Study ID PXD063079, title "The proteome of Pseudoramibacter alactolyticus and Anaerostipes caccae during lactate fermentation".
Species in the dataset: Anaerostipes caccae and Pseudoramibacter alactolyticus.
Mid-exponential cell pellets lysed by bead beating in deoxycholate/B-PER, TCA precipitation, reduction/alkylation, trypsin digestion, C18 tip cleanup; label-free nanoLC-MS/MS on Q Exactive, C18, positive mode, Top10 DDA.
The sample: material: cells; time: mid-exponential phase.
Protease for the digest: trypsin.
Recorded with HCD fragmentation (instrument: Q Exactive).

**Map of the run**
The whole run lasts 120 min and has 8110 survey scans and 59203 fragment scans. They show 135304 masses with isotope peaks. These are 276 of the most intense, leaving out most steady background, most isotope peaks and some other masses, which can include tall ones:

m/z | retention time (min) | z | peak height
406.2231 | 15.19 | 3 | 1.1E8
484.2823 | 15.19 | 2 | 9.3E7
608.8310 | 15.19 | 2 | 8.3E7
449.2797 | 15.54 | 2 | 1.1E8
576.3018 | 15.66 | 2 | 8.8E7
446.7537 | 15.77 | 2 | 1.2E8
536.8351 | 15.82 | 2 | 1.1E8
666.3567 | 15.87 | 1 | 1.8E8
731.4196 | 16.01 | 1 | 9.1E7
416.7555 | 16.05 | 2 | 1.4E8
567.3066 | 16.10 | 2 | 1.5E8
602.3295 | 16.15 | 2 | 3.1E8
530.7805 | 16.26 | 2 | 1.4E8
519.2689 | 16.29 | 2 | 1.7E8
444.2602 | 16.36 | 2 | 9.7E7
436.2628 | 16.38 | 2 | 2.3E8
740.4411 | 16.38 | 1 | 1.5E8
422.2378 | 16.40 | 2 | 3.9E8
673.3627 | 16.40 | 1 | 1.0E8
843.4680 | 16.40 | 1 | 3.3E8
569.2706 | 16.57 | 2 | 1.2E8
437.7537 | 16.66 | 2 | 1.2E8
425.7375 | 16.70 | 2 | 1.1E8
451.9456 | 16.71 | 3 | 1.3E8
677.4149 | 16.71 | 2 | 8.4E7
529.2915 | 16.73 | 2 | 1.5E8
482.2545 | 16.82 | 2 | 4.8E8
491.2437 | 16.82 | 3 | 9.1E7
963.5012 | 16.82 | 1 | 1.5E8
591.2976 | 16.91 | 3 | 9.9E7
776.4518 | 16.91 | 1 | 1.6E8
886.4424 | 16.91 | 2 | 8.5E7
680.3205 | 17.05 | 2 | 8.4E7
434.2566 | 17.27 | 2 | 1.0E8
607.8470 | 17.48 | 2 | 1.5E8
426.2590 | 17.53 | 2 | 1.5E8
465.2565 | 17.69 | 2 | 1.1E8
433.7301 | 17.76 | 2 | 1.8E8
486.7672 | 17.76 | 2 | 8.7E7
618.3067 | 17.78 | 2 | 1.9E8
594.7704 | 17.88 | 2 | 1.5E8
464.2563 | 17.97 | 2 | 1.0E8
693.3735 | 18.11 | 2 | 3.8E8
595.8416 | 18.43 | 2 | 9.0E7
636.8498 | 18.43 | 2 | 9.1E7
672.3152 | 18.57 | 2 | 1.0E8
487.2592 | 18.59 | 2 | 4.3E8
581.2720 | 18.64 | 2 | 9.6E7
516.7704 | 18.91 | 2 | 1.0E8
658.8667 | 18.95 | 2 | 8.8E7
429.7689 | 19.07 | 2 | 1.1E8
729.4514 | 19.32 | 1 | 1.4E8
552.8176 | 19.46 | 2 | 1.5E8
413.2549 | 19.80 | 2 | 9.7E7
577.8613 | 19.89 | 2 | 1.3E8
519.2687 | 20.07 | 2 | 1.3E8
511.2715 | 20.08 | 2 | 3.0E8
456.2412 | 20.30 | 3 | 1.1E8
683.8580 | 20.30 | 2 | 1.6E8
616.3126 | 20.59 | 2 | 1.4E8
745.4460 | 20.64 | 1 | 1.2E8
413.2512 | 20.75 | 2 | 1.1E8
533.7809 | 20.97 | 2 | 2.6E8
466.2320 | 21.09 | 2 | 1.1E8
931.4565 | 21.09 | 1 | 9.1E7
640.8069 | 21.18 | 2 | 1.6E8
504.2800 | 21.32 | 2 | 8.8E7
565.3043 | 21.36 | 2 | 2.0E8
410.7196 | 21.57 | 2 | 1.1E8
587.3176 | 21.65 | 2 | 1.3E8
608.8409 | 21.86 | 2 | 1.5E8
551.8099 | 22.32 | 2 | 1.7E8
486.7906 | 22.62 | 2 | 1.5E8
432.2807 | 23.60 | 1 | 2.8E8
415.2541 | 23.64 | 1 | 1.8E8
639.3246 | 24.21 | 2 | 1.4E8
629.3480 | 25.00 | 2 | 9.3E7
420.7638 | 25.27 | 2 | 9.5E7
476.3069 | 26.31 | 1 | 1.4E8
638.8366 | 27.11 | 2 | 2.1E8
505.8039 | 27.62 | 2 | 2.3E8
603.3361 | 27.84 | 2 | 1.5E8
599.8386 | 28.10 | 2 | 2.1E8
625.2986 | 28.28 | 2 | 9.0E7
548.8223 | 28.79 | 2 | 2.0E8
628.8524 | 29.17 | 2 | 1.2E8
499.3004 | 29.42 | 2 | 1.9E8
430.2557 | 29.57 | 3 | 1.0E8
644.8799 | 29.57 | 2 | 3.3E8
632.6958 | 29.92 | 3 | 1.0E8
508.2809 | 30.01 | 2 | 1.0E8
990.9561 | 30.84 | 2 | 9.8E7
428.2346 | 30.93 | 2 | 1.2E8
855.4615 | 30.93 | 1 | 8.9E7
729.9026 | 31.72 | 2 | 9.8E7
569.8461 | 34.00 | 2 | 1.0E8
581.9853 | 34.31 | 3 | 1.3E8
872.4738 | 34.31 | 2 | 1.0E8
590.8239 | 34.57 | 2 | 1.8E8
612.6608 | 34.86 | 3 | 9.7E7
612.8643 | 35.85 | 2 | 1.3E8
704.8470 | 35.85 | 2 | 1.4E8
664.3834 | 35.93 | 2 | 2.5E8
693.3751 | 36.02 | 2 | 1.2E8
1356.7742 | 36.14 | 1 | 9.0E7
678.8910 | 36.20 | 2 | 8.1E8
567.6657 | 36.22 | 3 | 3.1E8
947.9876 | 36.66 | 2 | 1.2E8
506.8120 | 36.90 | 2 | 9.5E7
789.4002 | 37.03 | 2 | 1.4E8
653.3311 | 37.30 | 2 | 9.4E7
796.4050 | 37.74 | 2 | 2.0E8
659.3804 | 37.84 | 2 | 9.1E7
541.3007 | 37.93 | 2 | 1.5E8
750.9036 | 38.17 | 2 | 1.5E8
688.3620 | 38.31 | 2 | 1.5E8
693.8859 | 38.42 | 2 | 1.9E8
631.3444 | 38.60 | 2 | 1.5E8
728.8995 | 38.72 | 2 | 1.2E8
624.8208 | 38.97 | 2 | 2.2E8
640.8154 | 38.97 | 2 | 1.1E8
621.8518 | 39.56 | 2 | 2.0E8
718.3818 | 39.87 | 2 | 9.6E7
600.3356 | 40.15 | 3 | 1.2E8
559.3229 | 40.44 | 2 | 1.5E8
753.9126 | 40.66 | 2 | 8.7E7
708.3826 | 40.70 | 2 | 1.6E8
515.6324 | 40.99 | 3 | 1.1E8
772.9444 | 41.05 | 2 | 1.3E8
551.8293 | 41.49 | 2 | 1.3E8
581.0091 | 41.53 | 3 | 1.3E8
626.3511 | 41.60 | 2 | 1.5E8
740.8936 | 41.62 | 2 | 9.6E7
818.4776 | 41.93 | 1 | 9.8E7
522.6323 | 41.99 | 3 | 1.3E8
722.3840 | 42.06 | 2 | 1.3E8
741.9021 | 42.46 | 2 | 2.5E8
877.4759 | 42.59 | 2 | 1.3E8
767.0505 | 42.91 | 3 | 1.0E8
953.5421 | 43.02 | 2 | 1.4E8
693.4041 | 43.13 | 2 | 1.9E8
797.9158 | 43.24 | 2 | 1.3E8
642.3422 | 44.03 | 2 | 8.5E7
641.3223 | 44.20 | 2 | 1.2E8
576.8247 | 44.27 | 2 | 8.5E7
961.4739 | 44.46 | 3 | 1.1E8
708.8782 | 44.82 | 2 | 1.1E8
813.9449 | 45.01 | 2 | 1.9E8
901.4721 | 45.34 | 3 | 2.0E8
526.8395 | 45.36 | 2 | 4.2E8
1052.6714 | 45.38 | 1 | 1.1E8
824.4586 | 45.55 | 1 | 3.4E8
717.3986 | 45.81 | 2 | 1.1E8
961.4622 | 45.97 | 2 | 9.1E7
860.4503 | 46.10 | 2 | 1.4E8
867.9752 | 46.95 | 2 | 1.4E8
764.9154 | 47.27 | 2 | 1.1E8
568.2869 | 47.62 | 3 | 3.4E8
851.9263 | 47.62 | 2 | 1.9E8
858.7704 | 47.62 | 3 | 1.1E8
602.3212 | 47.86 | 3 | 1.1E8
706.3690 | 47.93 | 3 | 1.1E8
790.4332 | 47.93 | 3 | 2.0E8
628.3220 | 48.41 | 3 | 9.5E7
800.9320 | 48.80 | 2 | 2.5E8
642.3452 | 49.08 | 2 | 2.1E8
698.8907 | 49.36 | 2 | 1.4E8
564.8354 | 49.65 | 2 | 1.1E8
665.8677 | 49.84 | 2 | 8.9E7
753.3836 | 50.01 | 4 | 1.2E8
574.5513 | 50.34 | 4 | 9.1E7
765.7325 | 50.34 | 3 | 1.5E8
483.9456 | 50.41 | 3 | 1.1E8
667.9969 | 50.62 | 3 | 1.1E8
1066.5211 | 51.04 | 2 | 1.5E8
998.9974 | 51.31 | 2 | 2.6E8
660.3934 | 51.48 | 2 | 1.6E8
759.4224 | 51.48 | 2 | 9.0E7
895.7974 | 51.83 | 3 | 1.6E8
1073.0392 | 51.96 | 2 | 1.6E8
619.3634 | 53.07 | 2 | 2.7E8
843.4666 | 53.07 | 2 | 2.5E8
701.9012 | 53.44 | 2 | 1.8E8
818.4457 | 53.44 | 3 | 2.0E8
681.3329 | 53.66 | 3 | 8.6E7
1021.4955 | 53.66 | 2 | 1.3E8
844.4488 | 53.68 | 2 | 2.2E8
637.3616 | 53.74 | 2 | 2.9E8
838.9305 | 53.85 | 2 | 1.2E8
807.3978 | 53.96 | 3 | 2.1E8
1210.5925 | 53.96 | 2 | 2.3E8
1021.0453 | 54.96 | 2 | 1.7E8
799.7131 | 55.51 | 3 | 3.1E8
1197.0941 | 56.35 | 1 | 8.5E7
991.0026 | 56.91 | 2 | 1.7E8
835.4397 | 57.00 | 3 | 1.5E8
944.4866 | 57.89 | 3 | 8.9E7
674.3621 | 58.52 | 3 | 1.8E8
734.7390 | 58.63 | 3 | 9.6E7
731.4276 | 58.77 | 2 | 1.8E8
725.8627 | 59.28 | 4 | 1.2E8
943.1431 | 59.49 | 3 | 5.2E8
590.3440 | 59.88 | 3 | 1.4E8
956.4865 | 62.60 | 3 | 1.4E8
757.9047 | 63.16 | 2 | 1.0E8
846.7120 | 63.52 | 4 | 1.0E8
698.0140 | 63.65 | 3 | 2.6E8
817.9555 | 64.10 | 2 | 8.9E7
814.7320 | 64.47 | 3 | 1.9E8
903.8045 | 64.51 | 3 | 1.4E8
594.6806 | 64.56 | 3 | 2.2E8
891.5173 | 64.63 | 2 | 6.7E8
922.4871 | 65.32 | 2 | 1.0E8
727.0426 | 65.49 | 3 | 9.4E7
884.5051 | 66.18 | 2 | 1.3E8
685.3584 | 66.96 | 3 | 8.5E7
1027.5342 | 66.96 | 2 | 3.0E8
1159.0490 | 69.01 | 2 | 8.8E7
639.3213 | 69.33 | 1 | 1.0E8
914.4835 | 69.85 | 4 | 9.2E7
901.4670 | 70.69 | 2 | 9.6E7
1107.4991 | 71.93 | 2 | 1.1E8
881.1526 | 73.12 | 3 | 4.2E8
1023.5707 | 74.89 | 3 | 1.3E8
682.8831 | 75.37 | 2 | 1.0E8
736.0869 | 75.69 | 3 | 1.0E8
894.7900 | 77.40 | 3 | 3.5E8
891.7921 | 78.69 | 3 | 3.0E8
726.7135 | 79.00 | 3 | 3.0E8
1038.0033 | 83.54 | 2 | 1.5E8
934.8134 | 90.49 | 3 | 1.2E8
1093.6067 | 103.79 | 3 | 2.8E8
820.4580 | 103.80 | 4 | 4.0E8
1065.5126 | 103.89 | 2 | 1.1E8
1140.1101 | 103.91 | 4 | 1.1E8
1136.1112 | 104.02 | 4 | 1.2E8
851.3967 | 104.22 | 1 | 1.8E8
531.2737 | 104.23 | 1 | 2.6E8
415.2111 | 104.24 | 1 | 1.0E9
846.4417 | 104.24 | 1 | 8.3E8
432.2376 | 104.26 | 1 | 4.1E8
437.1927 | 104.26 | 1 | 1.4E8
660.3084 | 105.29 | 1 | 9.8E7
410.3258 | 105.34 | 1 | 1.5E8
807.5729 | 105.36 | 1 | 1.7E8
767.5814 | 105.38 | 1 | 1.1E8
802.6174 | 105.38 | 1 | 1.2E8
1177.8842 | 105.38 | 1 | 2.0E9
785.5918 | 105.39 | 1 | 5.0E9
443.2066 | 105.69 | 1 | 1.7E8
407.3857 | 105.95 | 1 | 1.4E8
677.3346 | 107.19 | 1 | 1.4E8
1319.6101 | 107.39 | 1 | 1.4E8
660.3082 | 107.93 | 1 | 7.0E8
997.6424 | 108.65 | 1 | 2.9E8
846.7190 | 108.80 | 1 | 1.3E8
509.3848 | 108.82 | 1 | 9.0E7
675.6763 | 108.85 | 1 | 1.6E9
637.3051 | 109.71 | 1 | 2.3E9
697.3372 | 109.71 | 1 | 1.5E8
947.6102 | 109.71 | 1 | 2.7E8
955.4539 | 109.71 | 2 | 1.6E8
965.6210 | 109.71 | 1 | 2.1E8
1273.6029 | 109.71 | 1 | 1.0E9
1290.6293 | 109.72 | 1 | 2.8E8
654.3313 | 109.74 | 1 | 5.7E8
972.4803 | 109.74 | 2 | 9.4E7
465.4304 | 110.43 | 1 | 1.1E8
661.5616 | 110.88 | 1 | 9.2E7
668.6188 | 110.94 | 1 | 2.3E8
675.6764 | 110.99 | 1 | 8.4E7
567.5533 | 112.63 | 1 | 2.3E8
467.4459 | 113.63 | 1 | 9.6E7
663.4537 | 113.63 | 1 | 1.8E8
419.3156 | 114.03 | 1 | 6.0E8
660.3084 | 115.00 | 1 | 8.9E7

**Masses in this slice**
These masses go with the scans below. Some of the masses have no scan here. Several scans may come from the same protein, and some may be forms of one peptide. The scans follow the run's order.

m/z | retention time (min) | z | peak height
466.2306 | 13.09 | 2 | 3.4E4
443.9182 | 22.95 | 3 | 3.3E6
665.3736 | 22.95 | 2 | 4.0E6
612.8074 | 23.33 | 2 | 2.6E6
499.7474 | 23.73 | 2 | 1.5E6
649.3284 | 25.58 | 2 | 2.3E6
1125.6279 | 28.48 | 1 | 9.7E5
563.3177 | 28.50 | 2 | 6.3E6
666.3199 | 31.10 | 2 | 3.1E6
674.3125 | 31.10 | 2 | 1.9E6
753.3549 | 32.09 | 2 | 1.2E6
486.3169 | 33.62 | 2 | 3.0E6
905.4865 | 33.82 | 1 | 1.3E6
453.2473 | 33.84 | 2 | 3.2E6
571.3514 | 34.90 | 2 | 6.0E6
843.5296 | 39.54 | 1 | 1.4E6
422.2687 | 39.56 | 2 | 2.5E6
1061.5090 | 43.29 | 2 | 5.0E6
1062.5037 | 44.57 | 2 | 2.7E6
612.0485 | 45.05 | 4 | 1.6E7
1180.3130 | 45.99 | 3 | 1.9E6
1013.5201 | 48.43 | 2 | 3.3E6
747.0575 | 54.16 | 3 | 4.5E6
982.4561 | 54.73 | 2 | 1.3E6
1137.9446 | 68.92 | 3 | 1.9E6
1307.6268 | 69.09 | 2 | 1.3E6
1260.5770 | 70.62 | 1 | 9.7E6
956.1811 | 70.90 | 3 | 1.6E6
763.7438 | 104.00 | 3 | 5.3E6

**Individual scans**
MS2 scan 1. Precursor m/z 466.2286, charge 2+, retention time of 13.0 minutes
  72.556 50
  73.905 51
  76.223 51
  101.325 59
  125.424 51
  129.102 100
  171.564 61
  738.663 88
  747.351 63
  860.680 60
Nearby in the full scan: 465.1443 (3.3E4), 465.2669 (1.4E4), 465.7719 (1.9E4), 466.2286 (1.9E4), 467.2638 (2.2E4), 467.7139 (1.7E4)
Hits: no reliable match

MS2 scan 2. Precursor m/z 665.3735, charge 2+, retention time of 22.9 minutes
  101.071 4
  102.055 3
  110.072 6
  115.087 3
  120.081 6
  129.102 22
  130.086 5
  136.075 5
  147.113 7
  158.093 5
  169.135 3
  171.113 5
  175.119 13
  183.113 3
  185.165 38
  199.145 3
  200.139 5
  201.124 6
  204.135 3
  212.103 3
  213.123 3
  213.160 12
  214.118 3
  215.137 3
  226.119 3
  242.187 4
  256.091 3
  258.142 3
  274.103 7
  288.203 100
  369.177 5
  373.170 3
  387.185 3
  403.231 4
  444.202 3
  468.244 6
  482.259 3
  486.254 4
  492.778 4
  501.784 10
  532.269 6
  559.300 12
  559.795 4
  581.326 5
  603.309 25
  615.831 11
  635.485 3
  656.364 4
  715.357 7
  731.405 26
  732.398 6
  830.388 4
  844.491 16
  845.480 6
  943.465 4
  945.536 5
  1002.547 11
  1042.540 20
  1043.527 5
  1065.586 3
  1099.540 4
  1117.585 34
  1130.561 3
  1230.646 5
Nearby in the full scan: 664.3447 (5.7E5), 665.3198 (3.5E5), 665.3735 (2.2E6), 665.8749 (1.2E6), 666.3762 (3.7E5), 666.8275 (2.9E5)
Hits:
#1 VLDGTLKAEDLR | 99%
Source protein: Dehydratase small subunit (HMP0721_1965, E6MIY0)
Peak identities:
102.055,imm E
158.093,y1-NH3
175.119,y1
185.165,a2
200.139,internal KA
213.160,b2
215.137,internal TL
242.187,internal LK
256.091,internal DGT-H2O
274.103,internal DGT
288.203,y2
387.185,internal LDGT
403.231,y3
468.244,b5-H2O
486.254,b5
492.778,y9-H2O(2+)
501.784,y9(2+)
532.269,y4
559.300,y10(2+)
581.326,b6-H2O
603.309,y5
615.831,y11(2+)
656.364,prec-H2O(2+)
731.405,y6
844.491,y7
945.536,y8
1002.547,y9
1042.540,b10
1117.585,y10

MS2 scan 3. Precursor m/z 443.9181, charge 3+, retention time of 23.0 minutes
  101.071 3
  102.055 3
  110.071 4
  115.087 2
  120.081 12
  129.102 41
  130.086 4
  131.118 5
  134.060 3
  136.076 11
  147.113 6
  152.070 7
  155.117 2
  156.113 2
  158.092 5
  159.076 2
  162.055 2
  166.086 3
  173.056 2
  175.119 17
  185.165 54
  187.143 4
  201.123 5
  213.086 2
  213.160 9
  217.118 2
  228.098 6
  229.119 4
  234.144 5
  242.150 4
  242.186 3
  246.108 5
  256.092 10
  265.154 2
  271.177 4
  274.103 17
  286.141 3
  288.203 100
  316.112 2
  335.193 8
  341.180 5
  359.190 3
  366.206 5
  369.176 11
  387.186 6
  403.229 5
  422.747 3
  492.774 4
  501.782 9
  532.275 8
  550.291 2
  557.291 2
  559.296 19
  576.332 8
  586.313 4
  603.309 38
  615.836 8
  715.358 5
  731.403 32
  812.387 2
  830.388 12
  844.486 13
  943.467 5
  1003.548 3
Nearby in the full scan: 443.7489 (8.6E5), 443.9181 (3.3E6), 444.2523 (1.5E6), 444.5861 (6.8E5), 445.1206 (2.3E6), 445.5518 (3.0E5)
The same neutral mass as scan 2, at another charge and at about the same time. The peaks in common include scan 2's y3, y4, y5, y6, y7, y9(2+), y10(2+) and y11(2+).
Hits:
#1 VLDGTLKAEDLR | 99%
Source protein: Dehydratase small subunit (HMP0721_1965, E6MIY0)
Peak identities:
102.055,imm E
158.092,y1-NH3
159.076,internal GT
173.056,internal DG
175.119,y1
185.165,a2
201.123,internal LD-CO
213.160,b2
229.119,internal LD
242.186,internal LK
256.092,internal DGT-H2O
271.177,y2-NH3
274.103,internal DGT
286.141,internal LDG
288.203,y2
316.112,internal AED
366.206,y6(2+)
387.186,internal LDGT
403.229,y3
422.747,y7(2+)
492.774,y9-H2O(2+)
501.782,y9(2+)
532.275,y4
550.291,y10-H2O(2+)
559.296,y10(2+)
603.309,y5
615.836,y11(2+)
731.403,y6
844.486,y7

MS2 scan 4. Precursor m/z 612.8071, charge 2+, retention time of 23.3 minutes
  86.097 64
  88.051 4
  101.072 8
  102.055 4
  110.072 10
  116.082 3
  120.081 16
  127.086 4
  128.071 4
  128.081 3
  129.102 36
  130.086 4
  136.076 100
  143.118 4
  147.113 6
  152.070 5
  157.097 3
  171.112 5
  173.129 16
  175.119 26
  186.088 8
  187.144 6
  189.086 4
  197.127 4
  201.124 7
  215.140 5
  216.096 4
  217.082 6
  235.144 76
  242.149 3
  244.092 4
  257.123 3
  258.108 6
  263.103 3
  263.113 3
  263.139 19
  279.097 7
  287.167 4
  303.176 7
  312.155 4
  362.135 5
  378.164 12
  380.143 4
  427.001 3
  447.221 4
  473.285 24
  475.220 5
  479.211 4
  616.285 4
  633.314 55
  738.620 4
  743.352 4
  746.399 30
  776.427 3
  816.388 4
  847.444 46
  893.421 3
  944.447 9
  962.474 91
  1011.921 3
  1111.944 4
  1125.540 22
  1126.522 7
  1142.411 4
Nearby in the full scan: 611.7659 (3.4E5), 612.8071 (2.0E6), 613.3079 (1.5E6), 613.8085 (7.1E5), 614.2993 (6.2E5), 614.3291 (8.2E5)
Hits:
#1 VYDTLC(cam)GIQR | 99%
Source protein: branched-chain-amino-acid transaminase (ilvE, E6MI86)
Peak identities:
86.097,imm L/I
101.072,imm Q
136.076,imm Y
143.118,internal GI-CO
171.112,internal GI
175.119,y1
187.144,internal TL-CO
189.086,internal DT-CO
197.127,internal TL-H2O
215.140,internal TL
217.082,internal DT
235.144,a2
242.149,internal IQ
263.139,b2
279.097,internal YD
303.176,y2
362.135,internal YDT-H2O
378.164,b3
380.143,internal YDT
473.285,y4
479.211,b4
616.285,y5-NH3
633.314,y5
746.399,y6
847.444,y7
962.474,y8
1125.540,y9

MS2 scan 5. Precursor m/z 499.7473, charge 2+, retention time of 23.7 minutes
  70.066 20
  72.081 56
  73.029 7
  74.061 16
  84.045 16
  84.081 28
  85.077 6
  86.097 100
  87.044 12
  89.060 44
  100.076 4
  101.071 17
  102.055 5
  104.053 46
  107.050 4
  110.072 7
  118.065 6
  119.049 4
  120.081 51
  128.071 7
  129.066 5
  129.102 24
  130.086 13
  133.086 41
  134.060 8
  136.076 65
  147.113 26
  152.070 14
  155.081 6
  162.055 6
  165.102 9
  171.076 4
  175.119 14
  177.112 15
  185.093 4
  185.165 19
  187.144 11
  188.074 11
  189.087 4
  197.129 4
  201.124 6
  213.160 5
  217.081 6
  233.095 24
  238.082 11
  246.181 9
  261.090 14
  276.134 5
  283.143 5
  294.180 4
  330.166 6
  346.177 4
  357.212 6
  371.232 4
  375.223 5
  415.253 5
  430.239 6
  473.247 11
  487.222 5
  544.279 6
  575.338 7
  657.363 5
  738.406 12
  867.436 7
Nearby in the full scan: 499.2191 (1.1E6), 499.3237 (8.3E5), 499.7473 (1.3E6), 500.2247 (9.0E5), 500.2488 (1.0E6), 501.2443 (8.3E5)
Hits:
#1 MEYSIEVK | 99%
Source protein: NIF system FeS cluster assembly NifU N-terminal domain-containing protein (HMP0721_1176, E6MGP3)
Peak identities:
72.081,imm V
84.045,imm E-H2O
84.081,imm K-NH3
86.097,imm L/I
102.055,imm E
104.053,imm M
129.102,y1-H2O
130.086,y1-NH3
136.076,imm Y
147.113,y1
201.124,internal SI
233.095,a2
246.181,y2
261.090,b2
330.166,internal SIE
357.212,y3-H2O
375.223,y3
575.338,y5
738.406,y6
867.436,y7

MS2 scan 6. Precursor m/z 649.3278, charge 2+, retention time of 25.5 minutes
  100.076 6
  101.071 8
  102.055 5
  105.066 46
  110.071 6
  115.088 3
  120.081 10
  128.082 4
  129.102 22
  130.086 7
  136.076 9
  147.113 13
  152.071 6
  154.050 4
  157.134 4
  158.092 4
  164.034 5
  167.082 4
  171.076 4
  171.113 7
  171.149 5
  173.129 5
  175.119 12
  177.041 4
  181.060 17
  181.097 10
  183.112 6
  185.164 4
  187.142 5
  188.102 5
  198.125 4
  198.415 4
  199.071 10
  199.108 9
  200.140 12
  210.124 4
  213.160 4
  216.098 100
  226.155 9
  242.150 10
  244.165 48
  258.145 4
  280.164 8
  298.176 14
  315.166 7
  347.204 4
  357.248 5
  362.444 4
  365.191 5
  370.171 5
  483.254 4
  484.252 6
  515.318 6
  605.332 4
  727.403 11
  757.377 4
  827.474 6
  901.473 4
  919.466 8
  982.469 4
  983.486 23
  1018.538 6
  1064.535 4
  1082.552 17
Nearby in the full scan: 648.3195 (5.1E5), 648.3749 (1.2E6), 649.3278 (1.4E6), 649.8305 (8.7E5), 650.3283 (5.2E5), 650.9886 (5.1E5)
Hits:
#1 SQVGTM(ox)YGTLPK | 99%
Source protein: NIF system FeS cluster assembly NifU N-terminal domain-containing protein (HMP0721_1176, E6MGP3)
Peak identities:
101.071,imm Q
129.102,y1-H2O
130.086,y1-NH3
136.076,imm Y
147.113,y1
188.102,a2
199.071,b2-NH3
216.098,b2
226.155,y2-H2O
244.165,y2
258.145,internal VGT
315.166,b3
357.248,y3
515.318,y5
983.486,y9
1064.535,y10-H2O
1082.552,y10

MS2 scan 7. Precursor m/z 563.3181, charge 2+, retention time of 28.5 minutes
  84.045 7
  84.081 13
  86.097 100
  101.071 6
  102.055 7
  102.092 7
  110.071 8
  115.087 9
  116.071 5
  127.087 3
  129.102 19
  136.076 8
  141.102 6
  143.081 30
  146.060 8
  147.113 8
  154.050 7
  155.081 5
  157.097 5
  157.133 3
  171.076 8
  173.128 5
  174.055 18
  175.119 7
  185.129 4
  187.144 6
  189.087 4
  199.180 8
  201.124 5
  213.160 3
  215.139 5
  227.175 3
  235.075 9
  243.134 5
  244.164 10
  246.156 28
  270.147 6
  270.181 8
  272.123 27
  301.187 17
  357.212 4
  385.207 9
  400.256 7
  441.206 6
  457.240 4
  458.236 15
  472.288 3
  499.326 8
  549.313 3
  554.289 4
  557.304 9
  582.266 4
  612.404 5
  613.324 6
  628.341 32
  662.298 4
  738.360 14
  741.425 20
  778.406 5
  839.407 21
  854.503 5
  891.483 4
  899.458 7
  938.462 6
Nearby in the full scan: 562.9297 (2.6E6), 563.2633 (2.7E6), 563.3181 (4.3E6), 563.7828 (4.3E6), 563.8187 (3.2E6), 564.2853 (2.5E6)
Hits:
#1 AAELIAVPDAR | 99%
Source protein: Dehydratase small subunit (HMP0721_1965, E6MIY0)
Peak identities:
84.045,imm E-H2O
86.097,imm L/I
102.055,imm E
115.087,a2
143.081,b2
157.133,internal IA-CO
175.119,y1
185.129,internal IA
199.180,internal LI-CO
215.139,internal EL-CO
227.175,internal LI
243.134,internal EL
246.156,y2
270.147,y5-H2O(2+)
272.123,b3
357.212,a4
385.207,b4
441.206,y4-NH3
458.236,y4
557.304,y5
628.341,y6
741.425,y7
854.503,y8

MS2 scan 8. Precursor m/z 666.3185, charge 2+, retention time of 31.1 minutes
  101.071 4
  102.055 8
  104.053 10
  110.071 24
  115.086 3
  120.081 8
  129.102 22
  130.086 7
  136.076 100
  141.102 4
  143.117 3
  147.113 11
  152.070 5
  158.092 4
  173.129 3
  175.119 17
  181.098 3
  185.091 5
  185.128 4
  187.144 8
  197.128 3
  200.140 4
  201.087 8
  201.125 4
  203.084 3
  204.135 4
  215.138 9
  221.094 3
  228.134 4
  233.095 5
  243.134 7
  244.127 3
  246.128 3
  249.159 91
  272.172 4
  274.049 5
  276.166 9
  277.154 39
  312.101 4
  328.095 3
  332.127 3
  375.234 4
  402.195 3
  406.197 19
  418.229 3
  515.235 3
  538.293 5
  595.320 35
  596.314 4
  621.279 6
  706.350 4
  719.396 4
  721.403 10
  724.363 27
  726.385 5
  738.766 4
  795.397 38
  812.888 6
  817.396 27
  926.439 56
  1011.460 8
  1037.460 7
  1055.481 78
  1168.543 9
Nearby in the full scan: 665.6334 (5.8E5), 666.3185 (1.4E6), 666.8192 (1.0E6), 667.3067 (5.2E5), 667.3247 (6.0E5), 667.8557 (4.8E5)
Hits:
#1 YLEMAEGYVTR | 99%
Source protein: NIF system FeS cluster assembly NifU N-terminal domain-containing protein (HMP0721_1176, E6MGP3)
Peak identities:
102.055,imm E
104.053,imm M
136.076,imm Y
158.092,y1-NH3
173.129,internal VT-CO
175.119,y1
201.087,internal AE
201.125,internal VT
203.084,internal MA
215.138,internal LE-CO
221.094,internal GY
243.134,internal LE
249.159,a2
276.166,y2
277.154,b2
332.127,internal EMA
375.234,y3
406.197,b3
538.293,y4
595.320,y5
706.350,y6-H2O
724.363,y6
795.397,y7
926.439,y8
1037.460,y9-H2O
1055.481,y9

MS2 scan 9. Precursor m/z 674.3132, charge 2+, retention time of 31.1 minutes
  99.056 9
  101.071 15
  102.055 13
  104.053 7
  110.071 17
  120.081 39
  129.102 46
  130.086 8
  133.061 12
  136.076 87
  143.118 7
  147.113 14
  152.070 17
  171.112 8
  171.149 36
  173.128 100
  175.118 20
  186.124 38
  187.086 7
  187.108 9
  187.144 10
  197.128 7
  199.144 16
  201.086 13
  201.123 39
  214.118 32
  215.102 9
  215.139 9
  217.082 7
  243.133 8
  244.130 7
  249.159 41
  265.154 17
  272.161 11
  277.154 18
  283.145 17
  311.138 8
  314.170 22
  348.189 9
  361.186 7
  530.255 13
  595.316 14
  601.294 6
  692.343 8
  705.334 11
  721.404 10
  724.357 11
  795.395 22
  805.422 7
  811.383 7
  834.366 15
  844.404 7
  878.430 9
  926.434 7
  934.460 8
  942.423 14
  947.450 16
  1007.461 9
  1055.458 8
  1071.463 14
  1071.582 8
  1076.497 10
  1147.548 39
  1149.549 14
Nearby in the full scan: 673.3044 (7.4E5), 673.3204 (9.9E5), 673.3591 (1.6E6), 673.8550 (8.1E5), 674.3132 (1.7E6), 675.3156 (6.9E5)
Compared with scan 8, the neutral mass is about 15.99 Da heavier. Shared peaks include that scan's b2, y1, y5, y6 and y7. Moved by the same mass: scan 8's y8 to 942.423, y9 to 1071.463.
Hits:
#1 YLEM(ox)AEGYVTR | 90%
Source protein: NIF system FeS cluster assembly NifU N-terminal domain-containing protein (HMP0721_1176, E6MGP3)
Peak identities:
102.055,imm E
104.053,imm M
136.076,imm Y
175.118,y1
249.159,a2
277.154,b2
595.316,y5
724.357,y6
795.395,y7
878.430,y8-CH4SO
942.423,y8
1071.463,y9

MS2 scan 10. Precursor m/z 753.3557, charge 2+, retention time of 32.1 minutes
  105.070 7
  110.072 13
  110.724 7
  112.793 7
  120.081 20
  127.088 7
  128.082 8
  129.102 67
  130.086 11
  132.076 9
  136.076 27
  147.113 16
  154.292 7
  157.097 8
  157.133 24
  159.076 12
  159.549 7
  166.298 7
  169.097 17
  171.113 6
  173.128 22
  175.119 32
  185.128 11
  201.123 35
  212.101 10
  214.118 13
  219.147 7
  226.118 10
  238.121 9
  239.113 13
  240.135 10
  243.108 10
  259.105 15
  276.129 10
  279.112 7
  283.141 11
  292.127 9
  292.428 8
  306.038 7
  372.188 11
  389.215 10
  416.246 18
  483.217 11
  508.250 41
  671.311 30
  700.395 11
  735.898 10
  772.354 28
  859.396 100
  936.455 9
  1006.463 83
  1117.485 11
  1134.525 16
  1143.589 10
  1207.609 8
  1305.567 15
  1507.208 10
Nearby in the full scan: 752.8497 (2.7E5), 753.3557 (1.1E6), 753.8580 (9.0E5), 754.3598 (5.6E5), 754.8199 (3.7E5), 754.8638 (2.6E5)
Hits:
#1 LSGNQFSTYGFER | 99%
Source protein: NAD/NADP octopine/nopaline dehydrogenase, alpha-helical domain protein (HMP0721_1931, E6MIU6)
Peak identities:
120.081,imm F
136.076,imm Y
173.128,a2
175.119,y1
201.123,b2
240.135,b3-H2O
243.108,internal NQ
259.105,internal SGN
372.188,b4
483.217,b5-NH3
508.250,y4
671.311,y5
772.354,y6
859.396,y7
1006.463,y8
1117.485,y9-NH3
1134.525,y9
1305.567,y11

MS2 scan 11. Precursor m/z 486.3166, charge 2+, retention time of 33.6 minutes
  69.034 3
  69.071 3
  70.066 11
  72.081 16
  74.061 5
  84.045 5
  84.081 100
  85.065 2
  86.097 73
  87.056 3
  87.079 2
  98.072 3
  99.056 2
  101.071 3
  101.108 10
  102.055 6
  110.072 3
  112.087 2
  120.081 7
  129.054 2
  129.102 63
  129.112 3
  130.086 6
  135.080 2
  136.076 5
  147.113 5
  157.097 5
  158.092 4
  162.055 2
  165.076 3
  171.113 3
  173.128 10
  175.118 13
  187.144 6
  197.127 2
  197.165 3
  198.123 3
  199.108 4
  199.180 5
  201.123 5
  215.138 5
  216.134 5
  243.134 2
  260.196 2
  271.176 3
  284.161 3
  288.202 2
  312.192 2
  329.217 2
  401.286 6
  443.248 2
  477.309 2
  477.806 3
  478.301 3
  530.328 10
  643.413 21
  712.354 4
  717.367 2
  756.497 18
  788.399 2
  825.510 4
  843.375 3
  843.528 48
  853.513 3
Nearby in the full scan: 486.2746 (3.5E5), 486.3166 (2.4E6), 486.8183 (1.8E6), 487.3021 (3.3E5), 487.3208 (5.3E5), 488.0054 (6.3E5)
Hits:
#1 KSIIELLR | 99%
Source protein: branched-chain-amino-acid transaminase (ilvE, E6MI86)
Peak identities:
84.045,imm E-H2O
84.081,imm K-NH3
86.097,imm L/I
101.108,a1
102.055,imm E
112.087,imm R-NH3
129.112,imm R
158.092,y1-NH3
173.128,internal SI-CO
175.118,y1
198.123,b2-H2O
199.108,b2-NH3
201.123,internal SI
215.138,internal IE-CO
216.134,b2
243.134,internal IE
271.176,y2-NH3
288.202,y2
312.192,b3-NH3
329.217,b3
401.286,y3
443.248,internal SIIE
477.309,prec-H2O(2+)
477.806,prec-NH3(2+)
530.328,y4
643.413,y5
756.497,y6
825.510,y7-H2O
843.528,y7

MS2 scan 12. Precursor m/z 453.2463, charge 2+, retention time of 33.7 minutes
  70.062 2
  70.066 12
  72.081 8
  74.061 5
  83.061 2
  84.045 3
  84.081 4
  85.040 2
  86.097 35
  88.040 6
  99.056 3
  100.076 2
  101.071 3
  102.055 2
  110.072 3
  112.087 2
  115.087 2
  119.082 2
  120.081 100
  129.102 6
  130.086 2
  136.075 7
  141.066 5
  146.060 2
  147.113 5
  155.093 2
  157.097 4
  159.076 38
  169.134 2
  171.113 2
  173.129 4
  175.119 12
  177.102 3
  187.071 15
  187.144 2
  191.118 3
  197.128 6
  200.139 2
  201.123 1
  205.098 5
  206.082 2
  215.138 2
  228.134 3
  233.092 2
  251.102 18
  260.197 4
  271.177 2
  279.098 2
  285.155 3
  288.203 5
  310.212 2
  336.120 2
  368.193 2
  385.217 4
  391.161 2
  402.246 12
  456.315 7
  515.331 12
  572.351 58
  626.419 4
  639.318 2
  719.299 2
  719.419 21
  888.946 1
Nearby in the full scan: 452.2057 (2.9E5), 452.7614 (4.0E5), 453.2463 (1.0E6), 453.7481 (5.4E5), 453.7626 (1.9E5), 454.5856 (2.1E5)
Hits:
#1 DAFGINLR | 99%
Source protein: Dehydratase small subunit (HMP0721_1965, E6MIY0)
Peak identities:
86.097,imm L/I
88.040,a1
112.087,imm R-NH3
120.081,imm F
159.076,a2
171.113,internal GI
175.119,y1
177.102,internal FG-CO
187.071,b2
200.139,internal IN-CO
205.098,internal FG
228.134,internal IN
271.177,y2-NH3
285.155,internal GIN
288.203,y2
385.217,y3-NH3
391.161,b4
402.246,y3
515.331,y4
572.351,y5
719.419,y6

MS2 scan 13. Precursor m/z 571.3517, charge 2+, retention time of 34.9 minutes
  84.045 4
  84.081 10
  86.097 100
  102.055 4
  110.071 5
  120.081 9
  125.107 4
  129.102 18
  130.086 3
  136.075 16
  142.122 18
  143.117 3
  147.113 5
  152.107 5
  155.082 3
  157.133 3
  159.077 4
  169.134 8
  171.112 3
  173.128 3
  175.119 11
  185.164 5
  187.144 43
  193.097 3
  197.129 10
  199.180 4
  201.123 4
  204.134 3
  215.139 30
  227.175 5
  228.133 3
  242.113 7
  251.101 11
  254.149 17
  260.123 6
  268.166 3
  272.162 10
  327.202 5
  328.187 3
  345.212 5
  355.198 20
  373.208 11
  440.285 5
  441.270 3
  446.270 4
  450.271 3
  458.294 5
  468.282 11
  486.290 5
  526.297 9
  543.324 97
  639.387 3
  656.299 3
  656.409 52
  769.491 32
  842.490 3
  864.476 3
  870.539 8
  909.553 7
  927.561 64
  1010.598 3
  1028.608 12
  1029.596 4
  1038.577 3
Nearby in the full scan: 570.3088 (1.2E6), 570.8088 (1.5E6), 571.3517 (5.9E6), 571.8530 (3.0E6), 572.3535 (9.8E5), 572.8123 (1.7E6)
Hits:
#1 LTGTILPGITR | 99%
Source protein: branched-chain-amino-acid transaminase (ilvE, E6MI86)
Peak identities:
86.097,imm L/I
143.117,internal GI-CO
155.082,internal PG
159.077,internal TG
171.112,internal GI
175.119,y1
187.144,a2
197.129,b2-H2O
199.180,internal IL-CO
215.139,b2
227.175,internal IL
242.113,internal TGT-H2O
254.149,b3-H2O
260.123,internal TGT
268.166,internal LPG
272.162,b3
345.212,a4
355.198,b4-H2O
373.208,b4
446.270,y4
458.294,a5
468.282,b5-H2O
486.290,b5
526.297,y5-NH3
543.324,y5
639.387,y6-NH3
656.409,y6
769.491,y7
870.539,y8
909.553,y9-H2O
927.561,y9
1010.598,y10-H2O
1028.608,y10

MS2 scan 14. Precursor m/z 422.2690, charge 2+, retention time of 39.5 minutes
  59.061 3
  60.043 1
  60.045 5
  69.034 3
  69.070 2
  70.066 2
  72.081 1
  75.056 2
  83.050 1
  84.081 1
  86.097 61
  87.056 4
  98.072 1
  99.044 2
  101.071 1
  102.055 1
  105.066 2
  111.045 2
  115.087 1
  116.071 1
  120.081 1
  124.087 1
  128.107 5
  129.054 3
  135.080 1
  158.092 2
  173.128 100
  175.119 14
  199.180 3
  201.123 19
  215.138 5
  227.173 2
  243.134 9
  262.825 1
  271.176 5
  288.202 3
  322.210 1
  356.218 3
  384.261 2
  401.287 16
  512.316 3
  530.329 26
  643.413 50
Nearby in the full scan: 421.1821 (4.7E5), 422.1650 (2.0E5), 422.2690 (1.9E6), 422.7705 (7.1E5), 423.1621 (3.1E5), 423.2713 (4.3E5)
Compared with scan 11, the neutral mass is about 128.10 Da lighter. Recurring here: that scan's y1, y2, y3, y4 and y5. Moved by the same mass: scan 11's b3 to 201.123 (b2 here).
Hits:
#1 SIIELLR | 99%
Source protein: branched-chain-amino-acid transaminase (ilvE, E6MI86)
Peak identities:
60.045,a1
86.097,imm L/I
102.055,imm E
158.092,y1-NH3
173.128,a2
175.119,y1
201.123,b2
215.138,internal IE-CO
243.134,internal IE
271.176,y2-NH3
288.202,y2
322.210,y5(2+)
356.218,internal IIE
384.261,y3-NH3
401.287,y3
512.316,y4-H2O
530.329,y4
643.413,y5

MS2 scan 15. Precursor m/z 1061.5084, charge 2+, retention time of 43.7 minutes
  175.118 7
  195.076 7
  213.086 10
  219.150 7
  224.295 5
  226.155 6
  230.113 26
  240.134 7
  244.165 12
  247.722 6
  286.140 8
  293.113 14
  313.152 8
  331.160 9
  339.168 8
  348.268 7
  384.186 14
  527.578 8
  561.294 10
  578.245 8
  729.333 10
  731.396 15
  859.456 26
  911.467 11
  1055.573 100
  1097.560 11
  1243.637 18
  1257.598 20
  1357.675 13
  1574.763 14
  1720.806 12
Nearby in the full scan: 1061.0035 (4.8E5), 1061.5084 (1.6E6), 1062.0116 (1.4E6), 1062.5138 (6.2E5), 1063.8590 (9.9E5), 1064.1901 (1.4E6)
Hits:
#1 TQTAFSENGMPVGAGLEDLGK | 90%
Source protein: NIF system FeS cluster assembly NifU N-terminal domain-containing protein (HMP0721_1176, E6MGP3)
Peak identities:
213.086,b2-NH3
230.113,b2
286.140,internal DLG
313.152,b3-H2O
331.160,b3
384.186,b4-H2O
561.294,y5
731.396,y7
859.456,y9
1055.573,y11
1243.637,y13
1357.675,y14
1720.806,y17

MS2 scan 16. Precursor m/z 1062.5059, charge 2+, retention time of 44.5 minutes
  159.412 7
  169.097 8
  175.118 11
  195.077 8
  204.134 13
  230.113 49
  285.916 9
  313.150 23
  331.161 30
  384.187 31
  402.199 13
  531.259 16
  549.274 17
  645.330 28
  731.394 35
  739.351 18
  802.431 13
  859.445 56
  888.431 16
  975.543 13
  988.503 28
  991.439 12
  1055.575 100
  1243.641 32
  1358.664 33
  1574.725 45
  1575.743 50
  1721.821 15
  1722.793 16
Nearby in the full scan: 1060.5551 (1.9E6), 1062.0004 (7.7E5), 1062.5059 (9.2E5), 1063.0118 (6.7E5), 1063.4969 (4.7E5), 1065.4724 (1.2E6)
Hits:
#1 TQTAFSEN(deam)GMPVGAGLEDLGK isolated at M+1 | 90%
Source protein: NIF system FeS cluster assembly NifU N-terminal domain-containing protein (HMP0721_1176, E6MGP3)
Peak identities:
204.134,y2
230.113,b2
313.150,b3-H2O
331.161,b3
384.187,b4-H2O
402.199,b4
531.259,b5-H2O
549.274,b5
731.394,y7
802.431,y8
859.445,y9
1055.575,y11
1243.641,y13
1358.664,y14
1574.725,y16
1721.821,y17

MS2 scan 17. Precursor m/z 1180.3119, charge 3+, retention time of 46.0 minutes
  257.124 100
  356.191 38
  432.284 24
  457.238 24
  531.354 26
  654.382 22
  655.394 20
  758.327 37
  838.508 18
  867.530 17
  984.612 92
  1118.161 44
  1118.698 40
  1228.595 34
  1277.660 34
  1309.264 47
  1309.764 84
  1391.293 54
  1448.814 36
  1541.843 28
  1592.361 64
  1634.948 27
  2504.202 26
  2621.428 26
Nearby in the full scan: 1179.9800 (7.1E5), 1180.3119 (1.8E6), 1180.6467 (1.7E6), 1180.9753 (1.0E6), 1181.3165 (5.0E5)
Hits:
#1 GAQVTDADYPLGDKRPELIVSATGVPLKDVTLAK isolated at M+1 | 90%
Source protein: Dehydratase small subunit (HMP0721_1965, E6MIY0)
Peak identities:
257.124,b3
356.191,b4
432.284,y4
457.238,b5
531.354,y5
654.382,internal PLKDVT
758.327,b8
984.612,y9
1118.161,y21(2+)
1277.660,b25(2+)
1309.264,y25(2+)
1309.764,y25(2+) isotope

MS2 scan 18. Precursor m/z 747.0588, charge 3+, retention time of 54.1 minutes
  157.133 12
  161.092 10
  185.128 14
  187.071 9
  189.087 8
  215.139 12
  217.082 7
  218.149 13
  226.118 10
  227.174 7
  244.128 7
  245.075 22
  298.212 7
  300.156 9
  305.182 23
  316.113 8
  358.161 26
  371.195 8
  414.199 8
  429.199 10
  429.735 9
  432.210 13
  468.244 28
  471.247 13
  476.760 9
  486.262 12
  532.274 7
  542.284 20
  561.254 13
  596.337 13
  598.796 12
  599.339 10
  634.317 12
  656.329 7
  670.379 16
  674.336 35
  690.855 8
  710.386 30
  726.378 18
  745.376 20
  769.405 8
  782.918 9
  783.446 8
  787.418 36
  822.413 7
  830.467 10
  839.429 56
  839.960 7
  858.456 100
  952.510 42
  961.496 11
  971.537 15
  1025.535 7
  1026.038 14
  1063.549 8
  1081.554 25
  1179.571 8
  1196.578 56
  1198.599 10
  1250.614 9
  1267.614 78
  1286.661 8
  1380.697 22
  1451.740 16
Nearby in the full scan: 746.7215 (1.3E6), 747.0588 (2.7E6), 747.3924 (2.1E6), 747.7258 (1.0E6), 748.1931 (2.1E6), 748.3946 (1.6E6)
Hits:
#1 STKDELLAIADELENKYSAK isolated at M+1 | 99%
Source protein: Dehydratase small subunit (HMP0721_1965, E6MIY0)
Peak identities:
157.133,internal LA-CO
161.092,a2
185.128,internal LA
187.071,internal AD
189.087,b2
217.082,internal DE-CO
218.149,y2
227.174,internal LL
244.128,internal KD
245.075,internal DE
298.212,internal LLA
300.156,b3-NH3
305.182,y3
316.113,internal ADE
358.161,internal DEL
371.195,internal AIAD
414.199,b4-H2O
429.199,internal IADE
429.735,b8(2+)
432.210,b4
468.244,y4
471.247,internal DELL
476.760,y8(2+)
532.274,y9-H2O(2+)
561.254,b5
596.337,y5
598.796,y10(2+)
634.317,y11(2+)
656.329,b6-H2O
674.336,b6
690.855,y12(2+)
710.386,y6
726.378,y13(2+)
769.405,b7-H2O
782.918,y14(2+)
787.418,b7
822.413,y7-NH3
830.467,y15-H2O(2+)
839.429,y7
858.456,b8
952.510,y8
961.496,y17(2+)
971.537,b9
1025.535,y18(2+)
1026.038,y18(2+) isotope
1063.549,y9-H2O
1081.554,y9
1179.571,y10-NH3
1196.578,y10
1250.614,y11-NH3
1267.614,y11
1286.661,b12
1380.697,y12
1451.740,y13

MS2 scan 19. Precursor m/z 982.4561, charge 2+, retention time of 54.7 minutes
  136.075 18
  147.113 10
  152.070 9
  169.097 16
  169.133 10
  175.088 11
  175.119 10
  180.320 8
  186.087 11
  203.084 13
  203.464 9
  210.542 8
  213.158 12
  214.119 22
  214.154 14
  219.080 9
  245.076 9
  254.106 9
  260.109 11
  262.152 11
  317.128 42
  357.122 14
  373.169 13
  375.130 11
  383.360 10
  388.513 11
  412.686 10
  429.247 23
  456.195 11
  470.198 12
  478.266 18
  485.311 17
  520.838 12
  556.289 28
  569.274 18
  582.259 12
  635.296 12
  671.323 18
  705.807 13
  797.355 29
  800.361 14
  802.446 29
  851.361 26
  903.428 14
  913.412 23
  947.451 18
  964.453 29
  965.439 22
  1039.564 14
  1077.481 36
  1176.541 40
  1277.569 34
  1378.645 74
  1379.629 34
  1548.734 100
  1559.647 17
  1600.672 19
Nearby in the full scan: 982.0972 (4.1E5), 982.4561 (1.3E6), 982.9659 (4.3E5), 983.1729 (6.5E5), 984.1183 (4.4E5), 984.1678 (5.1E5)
Hits:
#1 AMNVGLTTVNYEDFFSR | 90%
Source protein: NAD/NADP octopine/nopaline dehydrogenase, alpha-helical domain protein (HMP0721_1931, E6MIU6)
Peak identities:
136.075,imm Y
175.088,a2
175.119,y1
203.084,b2
214.119,internal NV
245.076,internal ED
262.152,y2
317.128,b3
456.195,b5-NH3
556.289,y4
569.274,b6-NH3
671.323,y5
800.361,y6
1077.481,y8
1176.541,y9
1277.569,y10
1378.645,y11
1548.734,y13

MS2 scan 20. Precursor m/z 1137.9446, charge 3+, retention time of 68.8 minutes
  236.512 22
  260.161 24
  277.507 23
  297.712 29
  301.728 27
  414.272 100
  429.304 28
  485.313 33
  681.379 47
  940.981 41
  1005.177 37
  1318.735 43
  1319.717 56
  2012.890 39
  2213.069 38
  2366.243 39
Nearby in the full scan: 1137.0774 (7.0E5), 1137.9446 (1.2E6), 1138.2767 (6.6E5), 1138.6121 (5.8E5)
Hits:
#1 VLPIEELVADYHAGKVEEVFGMGTAAVVAPIGK isolated at M+2 | 60%
Source protein: branched-chain-amino-acid transaminase (ilvE, E6MI86), if the peptide is right
Peak identities:
414.272,y4
485.313,y5
681.379,b6
1318.735,y14

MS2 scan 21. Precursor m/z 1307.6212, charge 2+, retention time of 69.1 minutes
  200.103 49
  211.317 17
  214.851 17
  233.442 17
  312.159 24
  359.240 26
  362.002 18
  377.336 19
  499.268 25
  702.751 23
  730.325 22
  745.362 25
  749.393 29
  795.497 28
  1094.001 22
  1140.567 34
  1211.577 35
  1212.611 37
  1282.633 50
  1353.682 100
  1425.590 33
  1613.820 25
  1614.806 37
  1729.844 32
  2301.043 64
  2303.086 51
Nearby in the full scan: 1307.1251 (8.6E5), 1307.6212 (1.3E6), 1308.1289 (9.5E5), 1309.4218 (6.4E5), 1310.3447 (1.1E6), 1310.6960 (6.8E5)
Hits:
#1 GAALPASDSDDFIAAADYIGAFDAIR isolated at M+1 | 90%
Source protein: NAD/NADP octopine/nopaline dehydrogenase, alpha-helical domain protein (HMP0721_1931, E6MIU6)
Peak identities:
200.103,b3
359.240,y3
749.393,y7
1094.001,y21-NH3(2+)
1140.567,y10
1282.633,y12
1353.682,y13
1613.820,y15
2301.043,y22

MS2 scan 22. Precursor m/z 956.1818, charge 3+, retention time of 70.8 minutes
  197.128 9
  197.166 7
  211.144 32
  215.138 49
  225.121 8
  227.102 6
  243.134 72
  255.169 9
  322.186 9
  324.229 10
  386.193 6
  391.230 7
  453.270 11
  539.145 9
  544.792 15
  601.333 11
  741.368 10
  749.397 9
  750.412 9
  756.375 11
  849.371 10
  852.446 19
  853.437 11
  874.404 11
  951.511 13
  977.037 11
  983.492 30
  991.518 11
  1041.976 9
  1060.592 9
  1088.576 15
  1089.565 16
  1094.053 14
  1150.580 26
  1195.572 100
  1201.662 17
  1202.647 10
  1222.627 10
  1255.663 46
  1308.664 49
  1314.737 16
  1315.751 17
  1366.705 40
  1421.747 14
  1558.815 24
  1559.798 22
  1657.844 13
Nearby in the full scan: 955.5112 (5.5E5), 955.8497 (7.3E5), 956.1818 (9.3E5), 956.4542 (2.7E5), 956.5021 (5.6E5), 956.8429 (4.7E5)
Hits:
#1 ELIPLLEDGQ(deam)VVHIIPDNLGTFEFR isolated at M+1 | 85%
#2 ELIPLLEDGQVVHIIPDNLGTFEFR isolated at M+2 | 5%
Source protein: NAD/NADP octopine/nopaline dehydrogenase, alpha-helical domain protein (HMP0721_1931, E6MIU6)
Peak identities for the first candidate:
211.144,internal IP
215.138,a2
225.121,b2-H2O
243.134,b2
322.186,y2
324.229,internal LIP
453.270,b4
756.375,y6
983.492,y8
1094.053,y19(2+)
1150.580,y20(2+)
1195.572,y10
1255.663,y22(2+)
1308.664,y11
1421.747,y12
1558.815,y13
1657.844,y14

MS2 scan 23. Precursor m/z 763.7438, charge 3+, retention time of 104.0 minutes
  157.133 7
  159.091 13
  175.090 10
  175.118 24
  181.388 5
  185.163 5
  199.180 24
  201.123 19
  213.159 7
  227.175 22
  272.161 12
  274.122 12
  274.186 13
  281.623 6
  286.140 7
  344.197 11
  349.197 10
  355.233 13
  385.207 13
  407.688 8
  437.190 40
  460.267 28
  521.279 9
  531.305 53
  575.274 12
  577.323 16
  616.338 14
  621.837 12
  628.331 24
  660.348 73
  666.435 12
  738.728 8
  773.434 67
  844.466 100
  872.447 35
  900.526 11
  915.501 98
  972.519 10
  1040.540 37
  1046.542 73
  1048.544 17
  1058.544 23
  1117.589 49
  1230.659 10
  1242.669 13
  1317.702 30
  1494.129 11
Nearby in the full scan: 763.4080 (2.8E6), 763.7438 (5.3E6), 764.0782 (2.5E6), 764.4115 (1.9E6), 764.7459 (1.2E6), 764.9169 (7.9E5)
Hits:
#1 LLQTGDPFVSLAMAAIEAWVR isolated at M+1 | 99%
Source protein: AMMECR1 domain-containing protein (HMP0721_1199, E6MGR6)
Peak identities:
159.091,imm W
175.118,y1
199.180,a2
201.123,internal SL
227.175,b2
272.161,internal SLA
274.122,internal AMA
274.186,y2
344.197,internal PFV
355.233,b3
385.207,internal AAIE
460.267,y3
531.305,y4
628.331,b6
660.348,y5
773.434,y6
844.466,y7
872.447,b8
915.501,y8
1040.540,b10-H2O
1046.542,y9
1058.544,b10
1117.589,y10
1230.659,y11
1242.669,b12
1317.702,y12

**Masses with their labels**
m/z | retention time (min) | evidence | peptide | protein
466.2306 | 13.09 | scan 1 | unlabelled | -
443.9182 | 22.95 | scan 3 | VLDGTLKAEDLR | Dehydratase small subunit (E6MIY0)
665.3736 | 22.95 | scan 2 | VLDGTLKAEDLR | Dehydratase small subunit (E6MIY0)
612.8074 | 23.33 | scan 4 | VYDTLC(cam)GIQR | ilvE
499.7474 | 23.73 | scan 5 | MEYSIEVK | NIF system FeS cluster assembly NifU N-terminal domain-containing protein (E6MGP3)
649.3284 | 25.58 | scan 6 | SQVGTM(ox)YGTLPK | NIF system FeS cluster assembly NifU N-terminal domain-containing protein (E6MGP3)
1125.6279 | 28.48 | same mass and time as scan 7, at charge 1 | AAELIAVPDAR | Dehydratase small subunit (E6MIY0)
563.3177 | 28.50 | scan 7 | AAELIAVPDAR | Dehydratase small subunit (E6MIY0)
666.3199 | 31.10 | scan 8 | YLEMAEGYVTR | NIF system FeS cluster assembly NifU N-terminal domain-containing protein (E6MGP3)
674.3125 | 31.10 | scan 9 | YLEM(ox)AEGYVTR | NIF system FeS cluster assembly NifU N-terminal domain-containing protein (E6MGP3)
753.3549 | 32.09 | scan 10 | LSGNQFSTYGFER | NAD/NADP octopine/nopaline dehydrogenase, alpha-helical domain protein (E6MIU6)
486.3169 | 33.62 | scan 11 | KSIIELLR | ilvE
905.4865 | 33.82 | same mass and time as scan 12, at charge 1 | DAFGINLR | Dehydratase small subunit (E6MIY0)
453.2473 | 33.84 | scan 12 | DAFGINLR | Dehydratase small subunit (E6MIY0)
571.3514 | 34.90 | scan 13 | LTGTILPGITR | ilvE
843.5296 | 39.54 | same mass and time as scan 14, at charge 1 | SIIELLR | ilvE
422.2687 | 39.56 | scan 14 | SIIELLR | ilvE
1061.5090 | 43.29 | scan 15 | TQTAFSENGMPVGAGLEDLGK | NIF system FeS cluster assembly NifU N-terminal domain-containing protein (E6MGP3)
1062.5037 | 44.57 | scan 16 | TQTAFSEN(deam)GMPVGAGLEDLGK isolated at M+1 | NIF system FeS cluster assembly NifU N-terminal domain-containing protein (E6MGP3)
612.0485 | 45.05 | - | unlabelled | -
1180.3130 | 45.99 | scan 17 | GAQVTDADYPLGDKRPELIVSATGVPLKDVTLAK isolated at M+1 | Dehydratase small subunit (E6MIY0)
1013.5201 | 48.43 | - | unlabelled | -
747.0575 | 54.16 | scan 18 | STKDELLAIADELENKYSAK isolated at M+1 | Dehydratase small subunit (E6MIY0)
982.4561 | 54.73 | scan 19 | AMNVGLTTVNYEDFFSR | NAD/NADP octopine/nopaline dehydrogenase, alpha-helical domain protein (E6MIU6)
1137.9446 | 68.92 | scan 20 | VLPIEELVADYHAGKVEEVFGMGTAAVVAPIGK isolated at M+2 (uncertain) | ilvE, if the peptide is right
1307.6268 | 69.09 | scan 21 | GAALPASDSDDFIAAADYIGAFDAIR isolated at M+1 | NAD/NADP octopine/nopaline dehydrogenase, alpha-helical domain protein (E6MIU6)
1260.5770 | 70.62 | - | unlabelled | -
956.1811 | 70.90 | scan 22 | ELIPLLEDGQ(deam)VVHIIPDNLGTFEFR isolated at M+1 | NAD/NADP octopine/nopaline dehydrogenase, alpha-helical domain protein (E6MIU6)
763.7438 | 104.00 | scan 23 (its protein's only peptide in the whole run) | LLQTGDPFVSLAMAAIEAWVR isolated at M+1 | AMMECR1 domain-containing protein (E6MGR6) (rests on one peptide)

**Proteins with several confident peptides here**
- Scans 2, 3, 7, 12, 17 and 18: 5 peptides of Dehydratase small subunit (HMP0721_1965, E6MIY0). These scans cover residues 32-77, 96-103, 105-115 and 128-147 of its 170 residues.
- Scans 4, 11, 13 and 14: 4 peptides of branched-chain-amino-acid transaminase (ilvE, E6MI86). These scans cover residues 249-267 and 331-340 of its 354 residues. Scan 20 may belong here too.
- Scans 5, 6, 8, 9, 15 and 16: 4 peptides of NIF system FeS cluster assembly NifU N-terminal domain-containing protein (HMP0721_1176, E6MGP3). These scans cover residues 1-8, 125-145, 149-160 and 164-174 of its 230 residues.
- Scans 10, 19, 21 and 22: 4 peptides of NAD/NADP octopine/nopaline dehydrogenase, alpha-helical domain protein (HMP0721_1931, E6MIU6). These scans cover residues 56-68, 106-130, 178-203 and 280-296 of its 406 residues.